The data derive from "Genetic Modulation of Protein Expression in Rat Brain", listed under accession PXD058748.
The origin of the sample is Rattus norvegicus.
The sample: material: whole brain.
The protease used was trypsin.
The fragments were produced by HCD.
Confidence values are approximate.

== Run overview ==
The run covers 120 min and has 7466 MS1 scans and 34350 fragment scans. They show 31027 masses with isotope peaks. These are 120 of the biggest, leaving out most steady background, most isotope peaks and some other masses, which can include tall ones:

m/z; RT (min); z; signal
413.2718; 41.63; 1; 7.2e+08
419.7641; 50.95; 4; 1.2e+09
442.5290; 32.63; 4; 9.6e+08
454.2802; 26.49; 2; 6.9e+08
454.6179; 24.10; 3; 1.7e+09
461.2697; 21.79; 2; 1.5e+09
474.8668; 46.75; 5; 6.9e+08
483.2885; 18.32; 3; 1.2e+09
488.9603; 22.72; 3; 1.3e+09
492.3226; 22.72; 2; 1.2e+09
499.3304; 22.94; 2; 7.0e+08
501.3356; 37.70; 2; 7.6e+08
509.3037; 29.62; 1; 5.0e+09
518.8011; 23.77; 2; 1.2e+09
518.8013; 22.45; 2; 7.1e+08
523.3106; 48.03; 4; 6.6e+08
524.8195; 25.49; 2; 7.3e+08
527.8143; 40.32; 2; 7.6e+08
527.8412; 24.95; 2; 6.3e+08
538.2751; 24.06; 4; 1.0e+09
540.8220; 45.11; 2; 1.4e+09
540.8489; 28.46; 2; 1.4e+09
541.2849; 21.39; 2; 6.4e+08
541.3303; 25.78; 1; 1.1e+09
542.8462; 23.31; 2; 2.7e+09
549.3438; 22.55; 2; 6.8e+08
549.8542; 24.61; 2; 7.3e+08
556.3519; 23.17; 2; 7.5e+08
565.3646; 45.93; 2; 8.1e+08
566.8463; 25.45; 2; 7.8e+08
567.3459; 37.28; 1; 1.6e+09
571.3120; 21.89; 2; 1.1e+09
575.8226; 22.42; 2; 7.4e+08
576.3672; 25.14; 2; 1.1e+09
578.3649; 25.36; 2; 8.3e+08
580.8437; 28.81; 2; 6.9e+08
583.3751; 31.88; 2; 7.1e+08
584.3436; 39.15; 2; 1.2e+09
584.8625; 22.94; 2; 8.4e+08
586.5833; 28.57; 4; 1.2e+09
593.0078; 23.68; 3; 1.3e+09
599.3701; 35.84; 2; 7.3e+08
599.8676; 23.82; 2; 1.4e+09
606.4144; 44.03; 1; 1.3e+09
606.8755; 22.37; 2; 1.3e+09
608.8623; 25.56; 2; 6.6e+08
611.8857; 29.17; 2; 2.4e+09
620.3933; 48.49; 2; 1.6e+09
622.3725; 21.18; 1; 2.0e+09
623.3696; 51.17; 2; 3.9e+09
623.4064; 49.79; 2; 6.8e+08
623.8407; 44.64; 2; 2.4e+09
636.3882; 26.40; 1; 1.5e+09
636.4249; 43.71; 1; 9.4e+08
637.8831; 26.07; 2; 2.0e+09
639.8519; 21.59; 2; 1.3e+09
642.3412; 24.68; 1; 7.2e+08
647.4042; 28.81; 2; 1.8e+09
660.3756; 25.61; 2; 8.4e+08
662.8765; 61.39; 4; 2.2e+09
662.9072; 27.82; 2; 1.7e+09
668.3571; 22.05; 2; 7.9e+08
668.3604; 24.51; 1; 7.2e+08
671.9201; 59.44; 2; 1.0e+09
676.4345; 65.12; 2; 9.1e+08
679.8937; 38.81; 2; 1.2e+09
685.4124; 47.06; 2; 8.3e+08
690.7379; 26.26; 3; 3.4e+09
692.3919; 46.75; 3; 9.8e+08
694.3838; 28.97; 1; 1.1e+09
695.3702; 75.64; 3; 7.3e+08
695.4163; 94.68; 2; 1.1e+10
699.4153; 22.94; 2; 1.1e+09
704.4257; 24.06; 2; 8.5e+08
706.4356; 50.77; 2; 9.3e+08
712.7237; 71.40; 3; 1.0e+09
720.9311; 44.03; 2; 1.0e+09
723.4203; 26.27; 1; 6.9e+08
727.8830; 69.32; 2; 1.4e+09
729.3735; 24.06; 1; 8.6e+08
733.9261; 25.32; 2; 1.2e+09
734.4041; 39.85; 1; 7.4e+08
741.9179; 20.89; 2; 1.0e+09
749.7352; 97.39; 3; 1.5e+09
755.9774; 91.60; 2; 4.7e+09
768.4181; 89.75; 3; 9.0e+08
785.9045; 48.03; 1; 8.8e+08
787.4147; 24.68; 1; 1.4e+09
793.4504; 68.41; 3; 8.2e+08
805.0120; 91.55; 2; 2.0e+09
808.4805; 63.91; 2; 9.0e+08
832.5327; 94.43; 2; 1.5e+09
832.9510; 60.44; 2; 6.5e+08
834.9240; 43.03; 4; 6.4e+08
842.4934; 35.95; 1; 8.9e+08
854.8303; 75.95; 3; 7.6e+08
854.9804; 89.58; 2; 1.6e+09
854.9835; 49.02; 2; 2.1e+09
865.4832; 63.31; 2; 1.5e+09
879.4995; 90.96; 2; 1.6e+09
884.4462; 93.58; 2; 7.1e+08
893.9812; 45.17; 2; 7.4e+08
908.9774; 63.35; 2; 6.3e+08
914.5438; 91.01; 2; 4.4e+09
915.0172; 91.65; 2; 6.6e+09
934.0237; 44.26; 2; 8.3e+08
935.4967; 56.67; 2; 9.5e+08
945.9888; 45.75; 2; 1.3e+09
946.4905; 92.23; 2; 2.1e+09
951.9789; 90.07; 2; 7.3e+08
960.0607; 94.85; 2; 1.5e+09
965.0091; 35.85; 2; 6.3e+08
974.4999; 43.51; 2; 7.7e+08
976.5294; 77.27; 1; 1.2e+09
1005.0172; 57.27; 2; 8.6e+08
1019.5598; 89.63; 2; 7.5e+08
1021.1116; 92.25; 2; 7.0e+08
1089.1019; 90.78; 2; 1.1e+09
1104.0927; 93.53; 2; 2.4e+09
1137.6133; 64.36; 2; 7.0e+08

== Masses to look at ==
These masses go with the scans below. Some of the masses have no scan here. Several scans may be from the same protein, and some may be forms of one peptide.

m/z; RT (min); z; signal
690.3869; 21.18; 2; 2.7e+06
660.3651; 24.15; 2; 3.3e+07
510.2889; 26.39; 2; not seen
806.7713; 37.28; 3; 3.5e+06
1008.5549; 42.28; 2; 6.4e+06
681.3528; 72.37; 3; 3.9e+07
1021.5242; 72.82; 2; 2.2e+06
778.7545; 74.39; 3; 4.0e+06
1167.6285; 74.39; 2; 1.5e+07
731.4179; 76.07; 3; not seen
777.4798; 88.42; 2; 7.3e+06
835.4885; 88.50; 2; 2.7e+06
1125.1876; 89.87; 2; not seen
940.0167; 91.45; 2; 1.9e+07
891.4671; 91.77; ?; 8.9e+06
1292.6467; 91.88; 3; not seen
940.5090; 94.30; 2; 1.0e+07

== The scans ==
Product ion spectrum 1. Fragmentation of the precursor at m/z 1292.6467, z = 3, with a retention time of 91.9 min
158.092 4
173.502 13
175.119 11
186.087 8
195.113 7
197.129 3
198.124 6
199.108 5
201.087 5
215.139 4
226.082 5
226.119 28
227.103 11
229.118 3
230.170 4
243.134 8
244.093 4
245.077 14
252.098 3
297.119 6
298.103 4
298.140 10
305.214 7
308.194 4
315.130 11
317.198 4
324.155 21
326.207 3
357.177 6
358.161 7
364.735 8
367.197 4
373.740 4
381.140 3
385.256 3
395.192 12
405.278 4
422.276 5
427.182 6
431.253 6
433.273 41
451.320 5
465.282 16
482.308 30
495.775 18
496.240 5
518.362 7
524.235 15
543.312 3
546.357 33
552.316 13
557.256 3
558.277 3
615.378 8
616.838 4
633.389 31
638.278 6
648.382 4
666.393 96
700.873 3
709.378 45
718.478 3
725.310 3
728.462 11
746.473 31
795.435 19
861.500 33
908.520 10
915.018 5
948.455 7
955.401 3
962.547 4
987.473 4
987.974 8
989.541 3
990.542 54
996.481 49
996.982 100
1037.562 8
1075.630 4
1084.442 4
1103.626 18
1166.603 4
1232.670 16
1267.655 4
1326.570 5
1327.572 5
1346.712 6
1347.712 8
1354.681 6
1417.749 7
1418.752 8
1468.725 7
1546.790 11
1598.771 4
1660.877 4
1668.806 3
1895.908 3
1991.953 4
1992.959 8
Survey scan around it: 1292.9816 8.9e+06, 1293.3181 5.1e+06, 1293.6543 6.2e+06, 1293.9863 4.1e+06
Annotation:
- 996.982: y(18)²⁺+i
- 666.393: y(6)
- 990.542: b(6)
- 996.481: y(18)²⁺
- 433.273: b(1)
- 546.357: b(2)
- 861.500: b(5)
- 746.473: b(4)
- 633.389: b(3)
- 482.308: y(4)
- 226.119: int. PQ
- 324.155: int. PPE
- 795.435: y(7)
- 1103.626: b(7)
- 465.282: y(4)-NH3
- 1232.670: b(8)
- 524.235: int. PPEAE
- 245.077: int. DE
- 552.316: y(5)-NH3
- 395.192: int. PPEA
- 315.130: int. ENA
- 1546.790: b(11)
- 175.119: y(1)
- 227.103: int. PE
- 728.462: b(4)-H2O
- 298.140: int. PEA
- 908.520: y(8)
- 1037.562: y(9)
- 615.378: b(3)-H2O
- 186.087: int. NA
- 987.974: y(18)-NH3²⁺
- 1418.752: b(10)+i
- 1347.712: b(9)+i
- 243.134: int. EL
- 1992.959: y(18)+i
- 305.214: whole tag
- 358.161: int. IDE
- 518.362: a(2)
- 1417.749: b(10)
- 195.113: int. PP
- 1468.725: y(13)
- 198.124: int. PQ-CO
- 357.177: int. LEN
- 427.182: int. PEAE
- 1346.712: b(9)
- 1354.681: y(12)
- 638.278: int. PPEAEN
- 297.119: int. ENA-H2O
- 201.087: int. AE
- 199.108: int. PE-CO
- 226.082: int. EN-H2O
- 1166.603: y(10)
- 1991.953: y(18)
- 158.092: y(1)-NH3
- 1267.655: y(11)
- 405.278: a(1)
- 215.139: int. EL-CO
- 648.382: y(6)-H2O
- 308.194: int. PPL
- 244.093: int. EN
- 962.547: a(6)
- 1075.630: a(7)
- 987.473: y(18)-H2O²⁺
- 385.256: y(3)
- 1668.806: y(15)
- 229.118: int. ID
- 718.478: a(4)
Peptide matches: {"[+304.2071]-QISIDELENAELPQPPEAENSTEELEPSPPLR": "very high, 99%"}
Source protein: a variant or close relative of Inositol 1,4,5-trisphosphate-gated calcium channel ITPR1 (Itpr1, P29994)

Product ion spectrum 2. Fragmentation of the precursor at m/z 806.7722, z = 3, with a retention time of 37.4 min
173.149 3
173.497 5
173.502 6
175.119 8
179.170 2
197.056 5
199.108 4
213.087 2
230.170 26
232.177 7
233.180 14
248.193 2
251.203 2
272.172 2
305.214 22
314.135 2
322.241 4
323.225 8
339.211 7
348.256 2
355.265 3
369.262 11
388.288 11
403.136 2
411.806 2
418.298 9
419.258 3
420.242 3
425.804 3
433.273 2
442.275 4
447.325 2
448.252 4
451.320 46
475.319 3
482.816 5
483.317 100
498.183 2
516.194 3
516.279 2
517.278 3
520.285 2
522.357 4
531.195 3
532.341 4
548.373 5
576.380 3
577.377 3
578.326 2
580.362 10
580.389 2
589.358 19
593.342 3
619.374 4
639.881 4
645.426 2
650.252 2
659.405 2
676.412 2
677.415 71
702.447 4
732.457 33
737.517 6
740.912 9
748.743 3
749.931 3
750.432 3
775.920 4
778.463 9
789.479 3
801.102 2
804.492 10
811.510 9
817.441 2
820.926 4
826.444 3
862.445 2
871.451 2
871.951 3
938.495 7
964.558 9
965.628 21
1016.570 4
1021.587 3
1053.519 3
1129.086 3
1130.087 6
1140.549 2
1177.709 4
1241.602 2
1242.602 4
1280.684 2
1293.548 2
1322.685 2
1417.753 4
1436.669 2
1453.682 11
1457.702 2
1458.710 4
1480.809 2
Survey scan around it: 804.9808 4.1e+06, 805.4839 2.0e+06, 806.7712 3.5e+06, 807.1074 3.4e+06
Annotation:
- 483.317: b(3)²⁺
- 677.415: y(3)
- 451.320: y(1)
- 305.214: whole tag
- 965.628: b(3)
- 589.358: b(5)²⁺
- 1453.682: y(10)
- 369.262: b(1)²⁺
- 580.362: y(2)
- 740.912: b(8)²⁺
- 778.463: y(4)
- 339.211: y(3)²⁺
- 938.495: y(5)
- 737.517: b(1)
- 820.926: b(9)²⁺
- 199.108: int. TP
- 639.881: b(6)²⁺
- 1177.709: b(5)
- 871.951: b(10)²⁺+i
- 516.194: int. PDTSD
- 425.804: b(2)²⁺
- 1053.519: y(6)
- 1480.809: b(8)
- 801.102: parent-NH3³⁺
- 1241.602: y(8)
- 871.451: b(10)²⁺
- 314.135: int. PDT
- 862.445: b(10)-H2O²⁺
- 659.405: y(3)-H2O
- 1140.549: y(7)
- 213.087: int. DP
Peptide matches: {"[+304.2071]-K[+304.2071]LDPDTSDC[+57.0215]TPEK[+304.2071]": "very high, 99%"}
Source protein: Mitogen-activated protein kinase kinase kinase 12 (Map3k12, Q63796)

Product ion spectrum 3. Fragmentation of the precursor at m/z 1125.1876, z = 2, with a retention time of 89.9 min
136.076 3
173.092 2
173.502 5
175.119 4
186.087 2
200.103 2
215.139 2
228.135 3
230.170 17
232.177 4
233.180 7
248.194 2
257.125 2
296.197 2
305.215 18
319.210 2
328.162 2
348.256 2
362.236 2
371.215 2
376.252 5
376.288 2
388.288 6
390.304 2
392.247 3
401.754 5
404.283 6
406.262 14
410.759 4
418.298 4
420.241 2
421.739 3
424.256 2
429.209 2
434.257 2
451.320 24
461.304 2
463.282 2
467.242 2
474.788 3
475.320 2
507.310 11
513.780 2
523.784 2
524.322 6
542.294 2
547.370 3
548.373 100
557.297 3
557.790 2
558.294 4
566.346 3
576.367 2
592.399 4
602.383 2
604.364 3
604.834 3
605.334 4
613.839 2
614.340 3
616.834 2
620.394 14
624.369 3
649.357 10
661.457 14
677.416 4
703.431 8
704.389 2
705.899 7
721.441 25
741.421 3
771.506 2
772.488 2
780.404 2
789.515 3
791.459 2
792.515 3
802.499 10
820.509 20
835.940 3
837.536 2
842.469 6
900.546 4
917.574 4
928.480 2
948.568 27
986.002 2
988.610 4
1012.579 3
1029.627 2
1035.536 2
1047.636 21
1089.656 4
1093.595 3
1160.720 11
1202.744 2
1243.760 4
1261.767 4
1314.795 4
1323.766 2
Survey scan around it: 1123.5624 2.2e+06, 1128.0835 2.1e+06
Annotation:
- 548.373: y(2)
- 948.568: b(6)
- 721.441: b(4)
- 451.320: y(1)
- 1047.636: b(7)
- 820.509: b(5)
- 305.215: whole tag
- 620.394: b(3)
- 406.262: b(1)
- 661.457: y(3)
- 507.310: b(2)
- 1160.720: b(8)
- 802.499: b(5)-H2O
- 703.431: b(4)-H2O
- 1261.767: b(9)
- 592.399: a(3)
- 988.610: y(6)
- 1243.760: b(9)-H2O
- 900.546: y(5)-NH3
- 1314.795: b(10)-H2O
- 1089.656: y(7)
- 917.574: y(5)
- 789.515: y(4)
- 228.135: int. VQ
- 792.515: a(5)
- 257.125: int. QQ
- 772.488: y(4)-NH3
- 602.383: b(3)-H2O
- 200.103: int. AQ
- 1202.744: y(8)
- 328.162: int. AQQ
- 429.209: int. TAQQ
- 1029.627: b(7)-H2O
- 215.139: int. TL
- 771.506: y(4)-H2O
- 173.092: int. TA
Peptide matches: {"[+304.2071]-TTLTVQVLTAQQLPK[+304.2071]": "very high, 99%"}
Source protein: Phosphoinositide phospholipase C (Plcd3, A0ABK0LMR7)

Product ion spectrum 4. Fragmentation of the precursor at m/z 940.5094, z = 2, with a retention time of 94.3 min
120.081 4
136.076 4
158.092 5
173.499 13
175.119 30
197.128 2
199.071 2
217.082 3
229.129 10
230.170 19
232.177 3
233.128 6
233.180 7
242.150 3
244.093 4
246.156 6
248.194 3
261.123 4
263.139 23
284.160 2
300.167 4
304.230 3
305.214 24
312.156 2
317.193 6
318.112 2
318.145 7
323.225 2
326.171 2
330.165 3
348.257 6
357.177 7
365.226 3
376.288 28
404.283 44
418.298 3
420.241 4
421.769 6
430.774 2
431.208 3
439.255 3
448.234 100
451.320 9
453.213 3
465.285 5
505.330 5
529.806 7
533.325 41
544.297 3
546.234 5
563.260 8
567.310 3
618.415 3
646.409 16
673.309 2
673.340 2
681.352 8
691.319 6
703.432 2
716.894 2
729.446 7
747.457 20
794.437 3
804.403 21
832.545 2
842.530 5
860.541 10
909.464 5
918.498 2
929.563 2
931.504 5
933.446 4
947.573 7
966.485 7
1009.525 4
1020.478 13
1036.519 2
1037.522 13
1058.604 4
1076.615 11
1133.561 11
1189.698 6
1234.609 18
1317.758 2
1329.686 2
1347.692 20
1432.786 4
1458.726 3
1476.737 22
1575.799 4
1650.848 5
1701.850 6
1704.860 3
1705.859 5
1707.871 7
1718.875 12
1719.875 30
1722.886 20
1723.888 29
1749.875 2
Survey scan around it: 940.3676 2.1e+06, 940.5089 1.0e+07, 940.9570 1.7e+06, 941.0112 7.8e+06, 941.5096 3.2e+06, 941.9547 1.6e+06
Annotation:
- 448.234: y(4)
- 404.283: b(1)
- 533.325: b(2)
- 175.119: y(1)
- 376.288: a(1)
- 305.214: whole tag
- 1476.737: y(13)
- 804.403: y(7)
- 1347.692: y(12)
- 747.457: b(4)
- 1234.609: y(11)
- 646.409: b(3)
- 1020.478: y(9)
- 1076.615: b(7)
- 1133.561: y(10)
- 860.541: b(5)
- 229.129: y(2)-NH3
- 563.260: y(5)
- 729.446: b(4)-H2O
- 357.177: int. LQD
- 947.573: b(6)
- 317.193: y(3)
- 691.319: y(6)
- 1189.698: b(8)
- 246.156: y(2)
- 842.530: b(5)-H2O
- 158.092: y(1)-NH3
- 931.504: parent-H2O²⁺
- 505.330: a(2)
- 546.234: y(5)-NH3
- 300.167: y(3)-NH3
- 1432.786: b(10)
- 933.446: y(8)
- 1058.604: b(7)-H2O
- 244.093: int. QD
- 1458.726: y(13)-H2O
- 431.208: y(4)-NH3
- 618.415: a(3)
- 242.150: int. LQ
- 217.082: int. SE
- 330.165: int. LSE
- 199.071: int. SE-H2O
- 929.563: b(6)-H2O
- 318.112: int. DMA
- 832.545: a(5)
- 1317.758: b(9)
- 673.309: y(6)-H2O
- 312.156: int. LSE-H2O
- 1329.686: y(12)-H2O
Peptide matches: {"[+304.2071]-VELTLSELQDMAAR": "very high, 99%"}
Source protein: Protein phosphatase 1, regulatory subunit 13B (Ppp1r13b, A0ABK0LM46)

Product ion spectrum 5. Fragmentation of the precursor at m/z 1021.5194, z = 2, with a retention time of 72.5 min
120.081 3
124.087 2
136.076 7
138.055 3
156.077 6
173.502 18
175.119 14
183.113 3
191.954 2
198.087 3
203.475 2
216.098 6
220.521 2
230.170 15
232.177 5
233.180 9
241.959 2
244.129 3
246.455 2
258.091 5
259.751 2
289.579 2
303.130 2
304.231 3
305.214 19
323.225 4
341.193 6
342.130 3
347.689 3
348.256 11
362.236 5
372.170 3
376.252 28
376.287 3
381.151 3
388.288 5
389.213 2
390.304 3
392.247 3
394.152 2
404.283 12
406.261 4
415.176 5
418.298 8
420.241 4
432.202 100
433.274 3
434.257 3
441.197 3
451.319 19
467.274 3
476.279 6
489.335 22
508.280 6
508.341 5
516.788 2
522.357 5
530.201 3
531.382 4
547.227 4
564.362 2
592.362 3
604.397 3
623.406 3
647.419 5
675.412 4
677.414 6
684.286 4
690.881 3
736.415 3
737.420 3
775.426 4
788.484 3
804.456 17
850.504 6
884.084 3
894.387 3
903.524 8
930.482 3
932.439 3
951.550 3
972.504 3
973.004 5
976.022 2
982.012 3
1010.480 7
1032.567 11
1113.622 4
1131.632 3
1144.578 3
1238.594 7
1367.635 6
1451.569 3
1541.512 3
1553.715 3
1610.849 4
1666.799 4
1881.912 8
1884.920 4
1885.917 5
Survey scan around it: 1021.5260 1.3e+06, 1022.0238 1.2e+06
Annotation:
- 432.202: y(3)
- 376.252: b(1)
- 489.335: b(2)
- 305.214: whole tag
- 804.456: b(4)
- 175.119: y(1)
- 1032.567: b(6)
- 348.256: a(1)
- 903.524: b(5)
- 1010.480: y(8)
- 1238.594: y(10)
- 1367.635: y(11)
- 415.176: y(3)-NH3
- 258.091: int. PC[+57.0215]
- 647.419: a(3)
- 675.412: b(3)
- 1666.799: y(13)
- 684.286: y(5)
- 1610.849: b(11)
- 547.227: y(4)
- 1113.622: b(7)-H2O
- 1131.632: b(7)
- 530.201: y(4)-NH3
- 1553.715: y(12)
- 381.151: int. QHD
- 894.387: y(7)-NH3
Peptide matches: {"[+304.2071]-ALWEVEVVQHDPC[+57.0215]R": "high, 90%"}
Source protein: Inositol 1,4,5-trisphosphate-gated calcium channel ITPR1 (Itpr1, P29994)

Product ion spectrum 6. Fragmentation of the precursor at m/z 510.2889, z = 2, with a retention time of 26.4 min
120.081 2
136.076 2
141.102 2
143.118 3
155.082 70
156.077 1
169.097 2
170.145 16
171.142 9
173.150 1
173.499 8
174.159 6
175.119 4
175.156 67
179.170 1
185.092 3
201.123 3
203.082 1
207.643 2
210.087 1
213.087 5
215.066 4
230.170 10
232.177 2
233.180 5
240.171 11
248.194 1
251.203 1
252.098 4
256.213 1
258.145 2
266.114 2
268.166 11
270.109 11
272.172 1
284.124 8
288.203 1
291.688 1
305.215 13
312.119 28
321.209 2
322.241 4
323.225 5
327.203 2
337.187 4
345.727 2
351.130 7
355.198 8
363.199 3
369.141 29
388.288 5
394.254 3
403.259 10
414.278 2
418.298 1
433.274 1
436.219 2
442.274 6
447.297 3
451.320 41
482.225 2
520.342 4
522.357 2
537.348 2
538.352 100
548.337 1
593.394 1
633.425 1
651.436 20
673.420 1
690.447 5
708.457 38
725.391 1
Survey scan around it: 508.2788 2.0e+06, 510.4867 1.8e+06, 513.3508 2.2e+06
Annotation:
- 538.352: y(2)
- 155.082: int. PG
- 451.320: y(1)
- 708.457: y(4)
- 369.141: b(4)
- 312.119: b(3)
- 651.436: y(3)
- 305.215: whole tag
- 270.109: int. DPG
- 268.166: int. PGL
- 403.259: y(5)²⁺
- 284.124: a(3)
- 355.198: int. PGLS
- 351.130: b(4)-H2O
- 213.087: int. DP
- 690.447: y(4)-H2O
- 215.066: b(2)
- 520.342: y(2)-H2O
- 185.092: int. DP-CO
- 394.254: y(5)-H2O²⁺
- 201.123: int. LS
- 345.727: y(4)-H2O²⁺
- 482.225: b(5)
- 258.145: int. GLS
- 633.425: y(3)-H2O
Peptide matches: {"[+42.0106]-GDPGLSK[+304.2071]": "very high, 98%"}
Source protein: Ubiquitin-like modifier-activating enzyme ATG7 (Atg7, Q641Y5)

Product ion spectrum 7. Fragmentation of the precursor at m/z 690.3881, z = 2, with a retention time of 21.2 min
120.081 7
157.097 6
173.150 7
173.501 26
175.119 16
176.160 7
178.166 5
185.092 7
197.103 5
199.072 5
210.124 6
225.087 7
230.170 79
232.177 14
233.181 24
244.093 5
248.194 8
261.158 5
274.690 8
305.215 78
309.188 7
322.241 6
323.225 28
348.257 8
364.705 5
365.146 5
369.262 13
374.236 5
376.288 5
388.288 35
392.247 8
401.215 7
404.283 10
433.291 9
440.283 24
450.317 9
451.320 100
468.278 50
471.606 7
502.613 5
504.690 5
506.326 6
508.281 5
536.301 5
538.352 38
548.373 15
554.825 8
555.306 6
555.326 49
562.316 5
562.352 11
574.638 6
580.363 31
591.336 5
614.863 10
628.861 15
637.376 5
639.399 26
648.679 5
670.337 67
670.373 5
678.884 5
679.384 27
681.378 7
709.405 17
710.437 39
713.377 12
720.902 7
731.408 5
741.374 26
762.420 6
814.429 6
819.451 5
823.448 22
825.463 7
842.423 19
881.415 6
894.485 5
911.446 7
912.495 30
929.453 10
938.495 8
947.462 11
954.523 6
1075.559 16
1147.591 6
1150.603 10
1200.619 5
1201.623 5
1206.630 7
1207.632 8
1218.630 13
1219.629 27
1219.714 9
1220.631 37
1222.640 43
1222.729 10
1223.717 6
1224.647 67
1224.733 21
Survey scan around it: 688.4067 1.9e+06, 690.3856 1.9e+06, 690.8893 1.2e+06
Annotation:
- 451.320: y(1)
- 305.215: whole tag
- 670.337: b(3)
- 468.278: b(1)
- 710.437: y(4)
- 538.352: y(2)
- 912.495: y(6)
- 741.374: b(4)
- 639.399: y(3)
- 440.283: a(1)
- 842.423: b(5)
- 713.377: a(4)
- 929.453: b(6)
- 825.463: y(5)
- 911.446: b(6)-H2O
- 681.378: parent-H2O²⁺
- 555.306: b(2)
- 814.429: a(5)
- 894.485: y(6)-H2O
Peptide matches: {"[+304.2071]-YSDATSK[+304.2071]": "very high, 99%"}
Source protein: Tax1-binding protein 1 homolog (Tax1bp1, Q66HA4)

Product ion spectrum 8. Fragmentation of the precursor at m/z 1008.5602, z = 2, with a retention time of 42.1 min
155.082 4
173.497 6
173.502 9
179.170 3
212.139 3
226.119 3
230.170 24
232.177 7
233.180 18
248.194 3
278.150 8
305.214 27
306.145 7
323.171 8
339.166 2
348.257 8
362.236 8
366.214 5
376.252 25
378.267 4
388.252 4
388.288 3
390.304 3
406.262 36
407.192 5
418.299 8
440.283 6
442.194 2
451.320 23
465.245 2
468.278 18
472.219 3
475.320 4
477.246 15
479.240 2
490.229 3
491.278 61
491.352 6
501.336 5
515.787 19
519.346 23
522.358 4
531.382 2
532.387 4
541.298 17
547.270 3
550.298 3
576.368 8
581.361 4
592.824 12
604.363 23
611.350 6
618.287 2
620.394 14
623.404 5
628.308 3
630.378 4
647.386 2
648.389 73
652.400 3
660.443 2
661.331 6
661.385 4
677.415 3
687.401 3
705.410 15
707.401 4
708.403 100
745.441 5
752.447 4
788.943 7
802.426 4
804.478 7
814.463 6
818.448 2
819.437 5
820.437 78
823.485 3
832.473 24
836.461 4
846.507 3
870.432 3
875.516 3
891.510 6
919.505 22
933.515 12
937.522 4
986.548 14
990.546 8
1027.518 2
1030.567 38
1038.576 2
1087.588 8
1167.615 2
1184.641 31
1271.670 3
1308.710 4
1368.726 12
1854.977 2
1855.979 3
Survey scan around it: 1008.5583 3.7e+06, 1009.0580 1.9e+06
Annotation:
- 708.403: y(3)
- 648.389: b(3)
- 1030.567: y(6)
- 406.262: b(1)
- 1184.641: y(8)
- 305.214: whole tag
- 832.473: b(5)
- 519.346: b(2)
- 451.320: y(1)
- 515.787: y(6)²⁺
- 477.246: int. PGPPQ
- 986.548: b(7)
- 620.394: a(3)
- 592.824: y(8)²⁺
- 933.515: y(5)
- 1368.726: y(10)
- 323.171: int. PPQ
- 1087.588: y(7)
- 804.478: a(5)
- 814.463: b(5)-H2O
- 611.350: y(2)
- 491.352: a(2)
- 745.441: b(4)
- 819.437: y(4)-NH3
- 501.336: b(2)-H2O
- 378.267: a(1)
- 1308.710: b(10)
- 630.378: b(3)-H2O
- 155.082: int. PG
- 836.461: y(4)
- 1271.670: y(9)
- 226.119: int. PQ
- 818.448: y(4)-H2O
- 1167.615: y(8)-NH3
- 339.166: int. PSPG
Peptide matches: {"[+304.2071]-TLEPSPGPPQPC[+57.0215]K[+304.2071]": "very high, 99%"}
Source protein: Phosphoinositide phospholipase C (Plcd3, A0ABK0LMR7)

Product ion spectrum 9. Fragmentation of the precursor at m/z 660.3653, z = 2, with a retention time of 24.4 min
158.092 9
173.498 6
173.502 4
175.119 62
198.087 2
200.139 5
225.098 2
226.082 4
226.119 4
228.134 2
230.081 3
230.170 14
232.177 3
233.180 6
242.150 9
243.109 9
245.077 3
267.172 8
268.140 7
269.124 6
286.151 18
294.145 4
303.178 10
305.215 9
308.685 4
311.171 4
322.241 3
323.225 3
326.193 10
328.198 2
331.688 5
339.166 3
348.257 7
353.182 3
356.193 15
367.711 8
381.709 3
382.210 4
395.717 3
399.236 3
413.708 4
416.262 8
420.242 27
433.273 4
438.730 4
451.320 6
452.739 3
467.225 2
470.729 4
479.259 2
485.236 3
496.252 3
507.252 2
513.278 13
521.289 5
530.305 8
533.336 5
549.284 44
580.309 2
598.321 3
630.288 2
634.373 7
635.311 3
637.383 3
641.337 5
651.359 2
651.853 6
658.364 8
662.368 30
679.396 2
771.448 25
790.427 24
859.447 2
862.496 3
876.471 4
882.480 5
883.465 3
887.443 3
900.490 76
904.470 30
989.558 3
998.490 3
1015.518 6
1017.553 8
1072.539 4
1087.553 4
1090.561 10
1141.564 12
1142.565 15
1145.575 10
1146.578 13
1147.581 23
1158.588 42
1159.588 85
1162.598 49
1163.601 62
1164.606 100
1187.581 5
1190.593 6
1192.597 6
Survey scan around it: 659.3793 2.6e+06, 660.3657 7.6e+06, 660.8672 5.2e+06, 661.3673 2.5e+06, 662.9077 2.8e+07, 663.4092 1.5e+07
Annotation:
- 900.490: y(7)
- 175.119: y(1)
- 549.284: b(2)
- 662.368: b(3)
- 904.470: b(5)
- 420.242: b(1)
- 771.448: y(6)
- 790.427: b(4)
- 286.151: y(2)-NH3
- 356.193: int. IQN
- 513.278: y(4)-NH3
- 303.178: y(2)
- 158.092: y(1)-NH3
- 305.215: whole tag
- 416.262: y(3)
- 658.364: y(5)
- 530.305: y(4)
- 1017.553: b(6)
- 634.373: a(3)
- 651.853: parent-NH3²⁺
- 641.337: y(5)-NH3
- 521.289: a(2)
- 882.480: y(7)-H2O
- 876.471: a(5)
- 883.465: y(7)-NH3
- 399.236: y(3)-NH3
- 887.443: b(5)-NH3
- 485.236: int. EIQN
- 989.558: a(6)
- 651.359: parent-H2O²⁺
Peptide matches: {"[+304.2071]-DEIQNIQR": "very high, 99%"}
Source protein: Myosin-10 (Myh10, A0A8I6GLM0)

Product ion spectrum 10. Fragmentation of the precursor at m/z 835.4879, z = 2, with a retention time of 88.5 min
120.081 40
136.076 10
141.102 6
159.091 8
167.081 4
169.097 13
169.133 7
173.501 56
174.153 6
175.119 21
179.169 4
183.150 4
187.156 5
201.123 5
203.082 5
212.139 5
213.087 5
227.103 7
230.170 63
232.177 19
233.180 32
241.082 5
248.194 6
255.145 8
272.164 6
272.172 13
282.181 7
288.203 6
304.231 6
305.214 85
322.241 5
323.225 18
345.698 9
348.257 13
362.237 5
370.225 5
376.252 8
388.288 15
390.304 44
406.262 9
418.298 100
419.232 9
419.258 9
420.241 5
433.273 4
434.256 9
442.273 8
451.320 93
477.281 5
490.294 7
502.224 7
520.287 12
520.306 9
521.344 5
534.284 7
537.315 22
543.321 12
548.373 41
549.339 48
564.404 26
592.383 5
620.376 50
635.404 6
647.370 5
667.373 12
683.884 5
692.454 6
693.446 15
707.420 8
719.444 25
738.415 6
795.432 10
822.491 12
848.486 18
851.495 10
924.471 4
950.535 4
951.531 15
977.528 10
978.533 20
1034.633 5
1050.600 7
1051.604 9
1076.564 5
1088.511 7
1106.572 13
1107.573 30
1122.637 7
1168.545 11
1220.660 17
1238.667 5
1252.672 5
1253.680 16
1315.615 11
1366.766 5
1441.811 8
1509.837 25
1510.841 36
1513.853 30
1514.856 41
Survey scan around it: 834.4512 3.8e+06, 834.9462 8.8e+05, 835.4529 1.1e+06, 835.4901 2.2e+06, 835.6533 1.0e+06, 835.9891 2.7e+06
Annotation:
- 418.298: b(1)
- 451.320: y(1)
- 305.214: whole tag
- 620.376: b(3)
- 549.339: b(2)
- 390.304: a(1)
- 564.404: y(2)
- 719.444: b(4)
- 848.486: b(5)
- 951.531: y(5)
- 693.446: y(3)
- 1106.572: b(7)
- 822.491: y(4)
- 977.528: b(6)
- 1050.600: y(6)
- 592.383: a(3)
- 1252.672: y(8)
- 521.344: a(2)
Peptide matches: {"[+304.2071]-LMAVEEELK[+304.2071]": "very high, 99%"}
Source protein: RAS protein activator like 2 (Rasal2, A0A8I6ABU3)

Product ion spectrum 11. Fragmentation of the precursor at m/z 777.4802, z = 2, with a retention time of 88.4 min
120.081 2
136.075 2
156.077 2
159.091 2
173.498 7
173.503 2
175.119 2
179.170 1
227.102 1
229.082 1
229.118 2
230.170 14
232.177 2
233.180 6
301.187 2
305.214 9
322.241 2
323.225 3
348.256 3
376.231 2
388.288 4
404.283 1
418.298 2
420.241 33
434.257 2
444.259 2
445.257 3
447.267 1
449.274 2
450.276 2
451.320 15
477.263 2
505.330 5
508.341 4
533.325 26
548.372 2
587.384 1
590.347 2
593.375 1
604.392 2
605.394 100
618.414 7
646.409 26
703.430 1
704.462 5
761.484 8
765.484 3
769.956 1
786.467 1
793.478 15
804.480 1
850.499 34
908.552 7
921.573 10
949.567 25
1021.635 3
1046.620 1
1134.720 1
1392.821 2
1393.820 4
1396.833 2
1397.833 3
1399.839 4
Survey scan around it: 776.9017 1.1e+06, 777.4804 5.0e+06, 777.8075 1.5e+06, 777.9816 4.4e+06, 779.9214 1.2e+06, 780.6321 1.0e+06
Annotation:
- 605.394: y(3)
- 850.499: b(5)
- 420.241: b(1)
- 533.325: b(2)
- 646.409: b(3)
- 949.567: b(6)
- 451.320: y(1)
- 793.478: b(4)
- 921.573: a(6)
- 305.214: whole tag
- 761.484: y(5)
- 908.552: y(6)
- 618.414: a(3)
- 505.330: a(2)
- 704.462: y(4)
- 508.341: y(2)
- 765.484: a(4)
- 1021.635: y(7)
- 120.081: immonium F
- 1134.720: y(8)
- 587.384: y(3)-H2O
- 1046.620: b(7)
Peptide matches: {"[+304.2071]-DLLFGVPGK[+304.2071]": "very high, 99%"}
Source protein: Sterol regulatory element-binding protein cleavage-activating protein (Scap, A2RRU4)

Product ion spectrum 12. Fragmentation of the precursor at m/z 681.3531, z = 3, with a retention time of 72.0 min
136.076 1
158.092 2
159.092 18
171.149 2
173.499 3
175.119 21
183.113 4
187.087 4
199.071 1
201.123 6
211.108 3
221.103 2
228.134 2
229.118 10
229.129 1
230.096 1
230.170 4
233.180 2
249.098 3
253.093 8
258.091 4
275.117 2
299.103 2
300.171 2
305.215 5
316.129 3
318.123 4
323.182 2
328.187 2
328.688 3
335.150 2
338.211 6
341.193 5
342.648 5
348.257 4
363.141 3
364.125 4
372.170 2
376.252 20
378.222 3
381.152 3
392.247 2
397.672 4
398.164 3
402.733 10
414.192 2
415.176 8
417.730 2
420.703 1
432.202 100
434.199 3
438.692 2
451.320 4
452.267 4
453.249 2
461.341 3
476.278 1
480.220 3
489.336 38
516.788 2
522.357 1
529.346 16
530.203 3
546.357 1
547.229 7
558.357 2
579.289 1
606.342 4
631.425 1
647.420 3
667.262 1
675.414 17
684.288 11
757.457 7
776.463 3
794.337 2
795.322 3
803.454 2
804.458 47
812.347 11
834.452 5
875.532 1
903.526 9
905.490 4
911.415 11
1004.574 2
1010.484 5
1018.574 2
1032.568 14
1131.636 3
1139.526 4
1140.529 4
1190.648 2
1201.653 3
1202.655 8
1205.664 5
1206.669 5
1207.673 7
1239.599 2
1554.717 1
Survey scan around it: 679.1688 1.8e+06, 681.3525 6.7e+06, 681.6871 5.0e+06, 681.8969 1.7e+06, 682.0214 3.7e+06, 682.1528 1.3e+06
Same neutral mass as scan 5, in a different charge state and at about the same time. Recurring here: scan 5's b(5), b(6), b(7), y(1), y(3), y(4), y(5) and y(8).
Annotation:
- 432.202: y(3)
- 804.458: b(4)
- 489.336: b(2)
- 175.119: y(1)
- 376.252: b(1)
- 159.092: immonium W
- 675.414: b(3)
- 1032.568: b(6)
- 684.288: y(5)
- 812.347: y(6)
- 911.415: y(7)
- 229.118: int. EV
- 903.526: b(5)
- 415.176: y(3)-NH3
- 253.093: int. HD
- 547.229: y(4)
- 201.123: int. EV-CO
- 1010.484: y(8)
- 342.648: y(5)²⁺
- 305.215: whole tag
- 1140.529: y(9)+i
- 258.091: int. PC[+57.0215]
- 1139.526: y(9)
- 397.672: y(6)-H2O²⁺
- 348.257: a(1)
- 318.123: y(2)-NH3
- 647.420: a(3)
- 398.164: y(6)-NH3²⁺
- 316.129: int. WE
- 1131.636: b(7)
- 776.463: a(4)
- 381.152: int. QHD
- 211.108: int. EV-H2O
- 480.220: int. VQHD
- 795.322: y(6)-NH3
- 461.341: a(2)
- 530.203: y(4)-NH3
- 335.150: y(2)
- 328.187: int. VEV
- 158.092: y(1)-NH3
- 794.337: y(6)-H2O
- 414.192: y(3)-H2O
- 228.134: int. VQ
- 1004.574: a(6)
- 300.171: int. LW
- 667.262: y(5)-NH3
- 230.096: int. PC[+57.0215]-CO
- 875.532: a(5)
Peptide matches: {"[+304.2071]-ALWEVEVVQHDPC[+57.0215]R": "very high, 99%"}
Source protein: Inositol 1,4,5-trisphosphate-gated calcium channel ITPR1 (Itpr1, P29994)

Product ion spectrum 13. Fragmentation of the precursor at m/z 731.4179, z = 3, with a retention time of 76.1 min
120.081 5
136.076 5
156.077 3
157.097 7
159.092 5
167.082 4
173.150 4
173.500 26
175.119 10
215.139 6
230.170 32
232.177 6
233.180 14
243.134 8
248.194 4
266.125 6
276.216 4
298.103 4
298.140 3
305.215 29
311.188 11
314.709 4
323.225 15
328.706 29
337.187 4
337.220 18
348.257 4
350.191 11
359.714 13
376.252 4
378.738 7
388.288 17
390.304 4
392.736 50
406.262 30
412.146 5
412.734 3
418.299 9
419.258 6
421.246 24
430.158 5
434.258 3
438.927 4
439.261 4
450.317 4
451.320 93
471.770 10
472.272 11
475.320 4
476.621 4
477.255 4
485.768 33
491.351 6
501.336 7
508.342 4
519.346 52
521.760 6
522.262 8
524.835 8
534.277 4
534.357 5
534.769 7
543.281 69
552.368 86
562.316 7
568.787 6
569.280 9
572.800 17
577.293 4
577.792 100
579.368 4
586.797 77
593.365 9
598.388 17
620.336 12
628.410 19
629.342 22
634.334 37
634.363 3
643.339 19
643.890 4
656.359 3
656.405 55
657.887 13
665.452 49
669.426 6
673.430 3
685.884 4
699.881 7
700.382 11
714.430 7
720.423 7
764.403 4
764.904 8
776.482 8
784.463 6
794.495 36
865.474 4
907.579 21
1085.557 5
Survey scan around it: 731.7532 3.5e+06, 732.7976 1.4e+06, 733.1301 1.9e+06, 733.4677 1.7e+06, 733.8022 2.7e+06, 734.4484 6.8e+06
Annotation:
- 577.792: b(8)-H2O²⁺
- 451.320: y(1)
- 552.368: y(2)
- 586.797: b(8)²⁺
- 543.281: b(7)²⁺
- 656.405: b(3)
- 519.346: b(2)
- 392.736: b(4)²⁺
- 665.452: y(3)
- 634.334: b(9)-H2O²⁺
- 794.495: y(4)
- 485.768: b(6)²⁺
- 406.262: b(1)
- 328.706: b(3)²⁺
- 305.215: whole tag
- 421.246: b(5)²⁺
- 907.579: y(5)
- 643.339: b(9)²⁺
- 628.410: a(3)
- 700.382: b(10)²⁺+i
- 243.134: int. LE
- 776.482: y(4)-H2O
- 501.336: b(2)-H2O
- 534.769: b(7)-NH3²⁺
- 699.881: b(10)²⁺
- 491.351: a(2)
- 784.463: b(4)
- 266.125: int. HQ
- 215.139: int. LT
- 430.158: int. QGED
- 534.357: y(2)-H2O
- 1085.557: b(7)
- 477.255: b(6)-NH3²⁺
- 534.277: b(7)-H2O²⁺
- 764.403: b(11)²⁺
- 412.734: b(5)-NH3²⁺
Peptide matches: {"[+304.2071]-TLHQGEDSLLELTK[+304.2071]": "very high, 99%"}
Source protein: HECT domain E3 ubiquitin protein ligase 4 (Hectd4, A0A8I5ZZM0)

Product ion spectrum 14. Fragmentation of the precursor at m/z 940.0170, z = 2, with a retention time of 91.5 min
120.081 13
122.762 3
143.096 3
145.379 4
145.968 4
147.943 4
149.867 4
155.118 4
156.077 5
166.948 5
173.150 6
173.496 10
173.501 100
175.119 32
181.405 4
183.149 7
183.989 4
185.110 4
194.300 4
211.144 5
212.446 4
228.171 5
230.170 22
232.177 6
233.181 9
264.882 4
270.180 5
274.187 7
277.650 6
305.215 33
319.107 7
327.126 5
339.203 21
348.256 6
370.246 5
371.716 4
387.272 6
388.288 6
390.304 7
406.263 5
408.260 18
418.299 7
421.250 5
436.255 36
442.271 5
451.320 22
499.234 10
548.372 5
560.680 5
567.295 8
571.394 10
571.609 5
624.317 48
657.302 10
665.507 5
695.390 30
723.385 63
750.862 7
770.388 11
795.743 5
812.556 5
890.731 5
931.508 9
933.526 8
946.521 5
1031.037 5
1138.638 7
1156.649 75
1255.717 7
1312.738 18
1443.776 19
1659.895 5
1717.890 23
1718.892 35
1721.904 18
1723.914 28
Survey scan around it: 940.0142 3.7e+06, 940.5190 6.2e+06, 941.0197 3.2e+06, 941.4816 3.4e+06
Annotation:
- 1156.649: y(10)
- 723.385: b(4)
- 624.317: b(3)
- 436.255: b(1)
- 305.215: whole tag
- 175.119: y(1)
- 695.390: a(4)
- 339.203: int. PLQ
- 1443.776: y(13)
- 408.260: a(1)
- 1312.738: y(12)
- 571.394: y(5)
- 657.302: int. PLQC[+57.0215]SA
- 499.234: int. PLQC[+57.0215]
- 931.508: parent-NH3²⁺
- 567.295: b(2)
- 933.526: b(6)
- 319.107: int. C[+57.0215]SA
- 1255.717: y(11)
- 274.187: y(2)
- 1138.638: y(10)-H2O
- 387.272: y(3)
- 946.521: y(8)
- 370.246: y(3)-NH3
Peptide matches: {"[+304.2071]-MMGVPLQC[+57.0215]SALLVR": "very high, 99%"}
Source protein: Glutamate decarboxylase 2 (Gad2, Q05683)

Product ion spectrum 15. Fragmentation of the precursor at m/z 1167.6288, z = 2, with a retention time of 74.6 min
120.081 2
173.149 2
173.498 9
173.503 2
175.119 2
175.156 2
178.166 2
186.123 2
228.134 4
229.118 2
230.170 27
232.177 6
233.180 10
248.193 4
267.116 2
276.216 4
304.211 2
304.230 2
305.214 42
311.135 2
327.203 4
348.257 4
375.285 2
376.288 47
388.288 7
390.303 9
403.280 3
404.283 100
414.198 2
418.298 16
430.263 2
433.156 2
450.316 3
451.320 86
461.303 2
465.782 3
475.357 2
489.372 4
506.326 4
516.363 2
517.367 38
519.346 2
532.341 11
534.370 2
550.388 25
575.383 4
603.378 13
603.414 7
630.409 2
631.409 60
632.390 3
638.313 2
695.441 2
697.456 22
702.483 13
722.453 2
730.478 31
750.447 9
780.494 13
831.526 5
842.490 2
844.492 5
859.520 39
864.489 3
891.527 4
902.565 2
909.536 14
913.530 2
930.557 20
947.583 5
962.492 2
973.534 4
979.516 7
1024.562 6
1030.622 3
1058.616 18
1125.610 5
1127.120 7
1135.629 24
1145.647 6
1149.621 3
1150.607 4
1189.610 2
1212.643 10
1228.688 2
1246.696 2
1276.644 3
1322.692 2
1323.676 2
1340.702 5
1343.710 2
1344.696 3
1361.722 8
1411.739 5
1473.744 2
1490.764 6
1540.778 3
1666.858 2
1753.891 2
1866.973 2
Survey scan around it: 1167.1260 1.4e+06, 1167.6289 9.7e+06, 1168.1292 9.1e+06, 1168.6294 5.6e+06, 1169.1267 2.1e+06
Annotation:
- 404.283: b(1)
- 451.320: y(1)
- 631.409: b(3)
- 376.288: a(1)
- 305.214: whole tag
- 859.520: b(5)
- 517.367: b(2)
- 730.478: b(4)
- 550.388: y(2)
- 1135.629: parent-CH4SO²⁺
- 697.456: y(3)
- 930.557: b(6)
- 1058.616: b(7)
- 909.536: y(5)-CH4SO
- 702.483: a(4)
- 780.494: y(4)-CH4SO
- 1212.643: y(8)-CH4SO
- 1361.722: b(10)
- 603.414: a(3)
- 1145.647: b(8)
- 1024.562: y(6)-CH4SO
- 1490.764: b(11)
- 1125.610: y(7)-CH4SO
- 844.492: y(4)
- 831.526: a(5)
- 1411.739: y(10)-CH4SO
- 1340.702: y(9)-CH4SO
- 489.372: a(2)
- 973.534: y(5)
- 228.134: int. LN
- 327.203: int. LNV
- 1540.778: y(11)-CH4SO
- 1030.622: a(7)
- 1276.644: y(8)
- 1344.696: b(10)-NH3
- 1866.973: y(14)-CH4SO
- 1189.610: y(7)
- 414.198: int. NVEA
- 902.565: a(6)
- 913.530: b(6)-NH3
- 842.490: b(5)-NH3
- 1753.891: y(13)-CH4SO
- 1343.710: b(10)-H2O
- 1246.696: b(9)
- 120.081: immonium F
- 1473.744: b(11)-NH3
- 229.118: int. VE
- 1228.688: b(9)-H2O
- 433.156: int. STDE
Peptide matches: {"[+304.2071]-VLNVEAQSTDEM[+15.9949]FVK[+304.2071]": "very high, 99%"}
Source protein: Leukocyte surface antigen CD47 (Cd47, P97829)

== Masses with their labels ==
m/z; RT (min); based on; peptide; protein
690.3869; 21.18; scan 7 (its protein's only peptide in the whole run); [+304.2071]-YSDATSK[+304.2071]; Tax1bp1 (rests on one peptide)
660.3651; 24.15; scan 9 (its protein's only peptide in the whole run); [+304.2071]-DEIQNIQR; Myh10 (rests on one peptide)
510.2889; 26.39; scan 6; [+42.0106]-GDPGLSK[+304.2071]; Atg7
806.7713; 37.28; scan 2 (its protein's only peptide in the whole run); [+304.2071]-K[+304.2071]LDPDTSDC[+57.0215]TPEK[+304.2071]; Map3k12 (rests on one peptide)
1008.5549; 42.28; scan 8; [+304.2071]-TLEPSPGPPQPC[+57.0215]K[+304.2071]; Plcd3
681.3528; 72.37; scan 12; [+304.2071]-ALWEVEVVQHDPC[+57.0215]R; Itpr1
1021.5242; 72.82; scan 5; [+304.2071]-ALWEVEVVQHDPC[+57.0215]R; Itpr1
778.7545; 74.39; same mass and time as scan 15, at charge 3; [+304.2071]-VLNVEAQSTDEM[+15.9949]FVK[+304.2071]; Cd47
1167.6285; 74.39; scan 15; [+304.2071]-VLNVEAQSTDEM[+15.9949]FVK[+304.2071]; Cd47
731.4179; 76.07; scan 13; [+304.2071]-TLHQGEDSLLELTK[+304.2071]; Hectd4
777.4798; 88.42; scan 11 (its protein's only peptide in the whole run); [+304.2071]-DLLFGVPGK[+304.2071]; Scap (rests on one peptide)
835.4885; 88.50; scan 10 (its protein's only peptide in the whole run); [+304.2071]-LMAVEEELK[+304.2071]; Rasal2 (rests on one peptide)
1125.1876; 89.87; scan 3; [+304.2071]-TTLTVQVLTAQQLPK[+304.2071]; Plcd3
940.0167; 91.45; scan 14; [+304.2071]-MMGVPLQC[+57.0215]SALLVR; Gad2
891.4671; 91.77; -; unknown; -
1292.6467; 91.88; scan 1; [+304.2071]-QISIDELENAELPQPPEAENSTEELEPSPPLR; a variant or close relative of Itpr1
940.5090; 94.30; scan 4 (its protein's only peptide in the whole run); [+304.2071]-VELTLSELQDMAAR; Ppp1r13b (rests on one peptide)

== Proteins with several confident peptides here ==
- Scans 1, 5 and 12: 2 peptides of Inositol 1,4,5-trisphosphate-gated calcium channel ITPR1 (Itpr1, P29994) or of its close relatives.
- Scans 3 and 8: 2 peptides of Phosphoinositide phospholipase C (Plcd3, A0ABK0LMR7). These scans cover residues 538-550 and 656-670 of its 785 residues.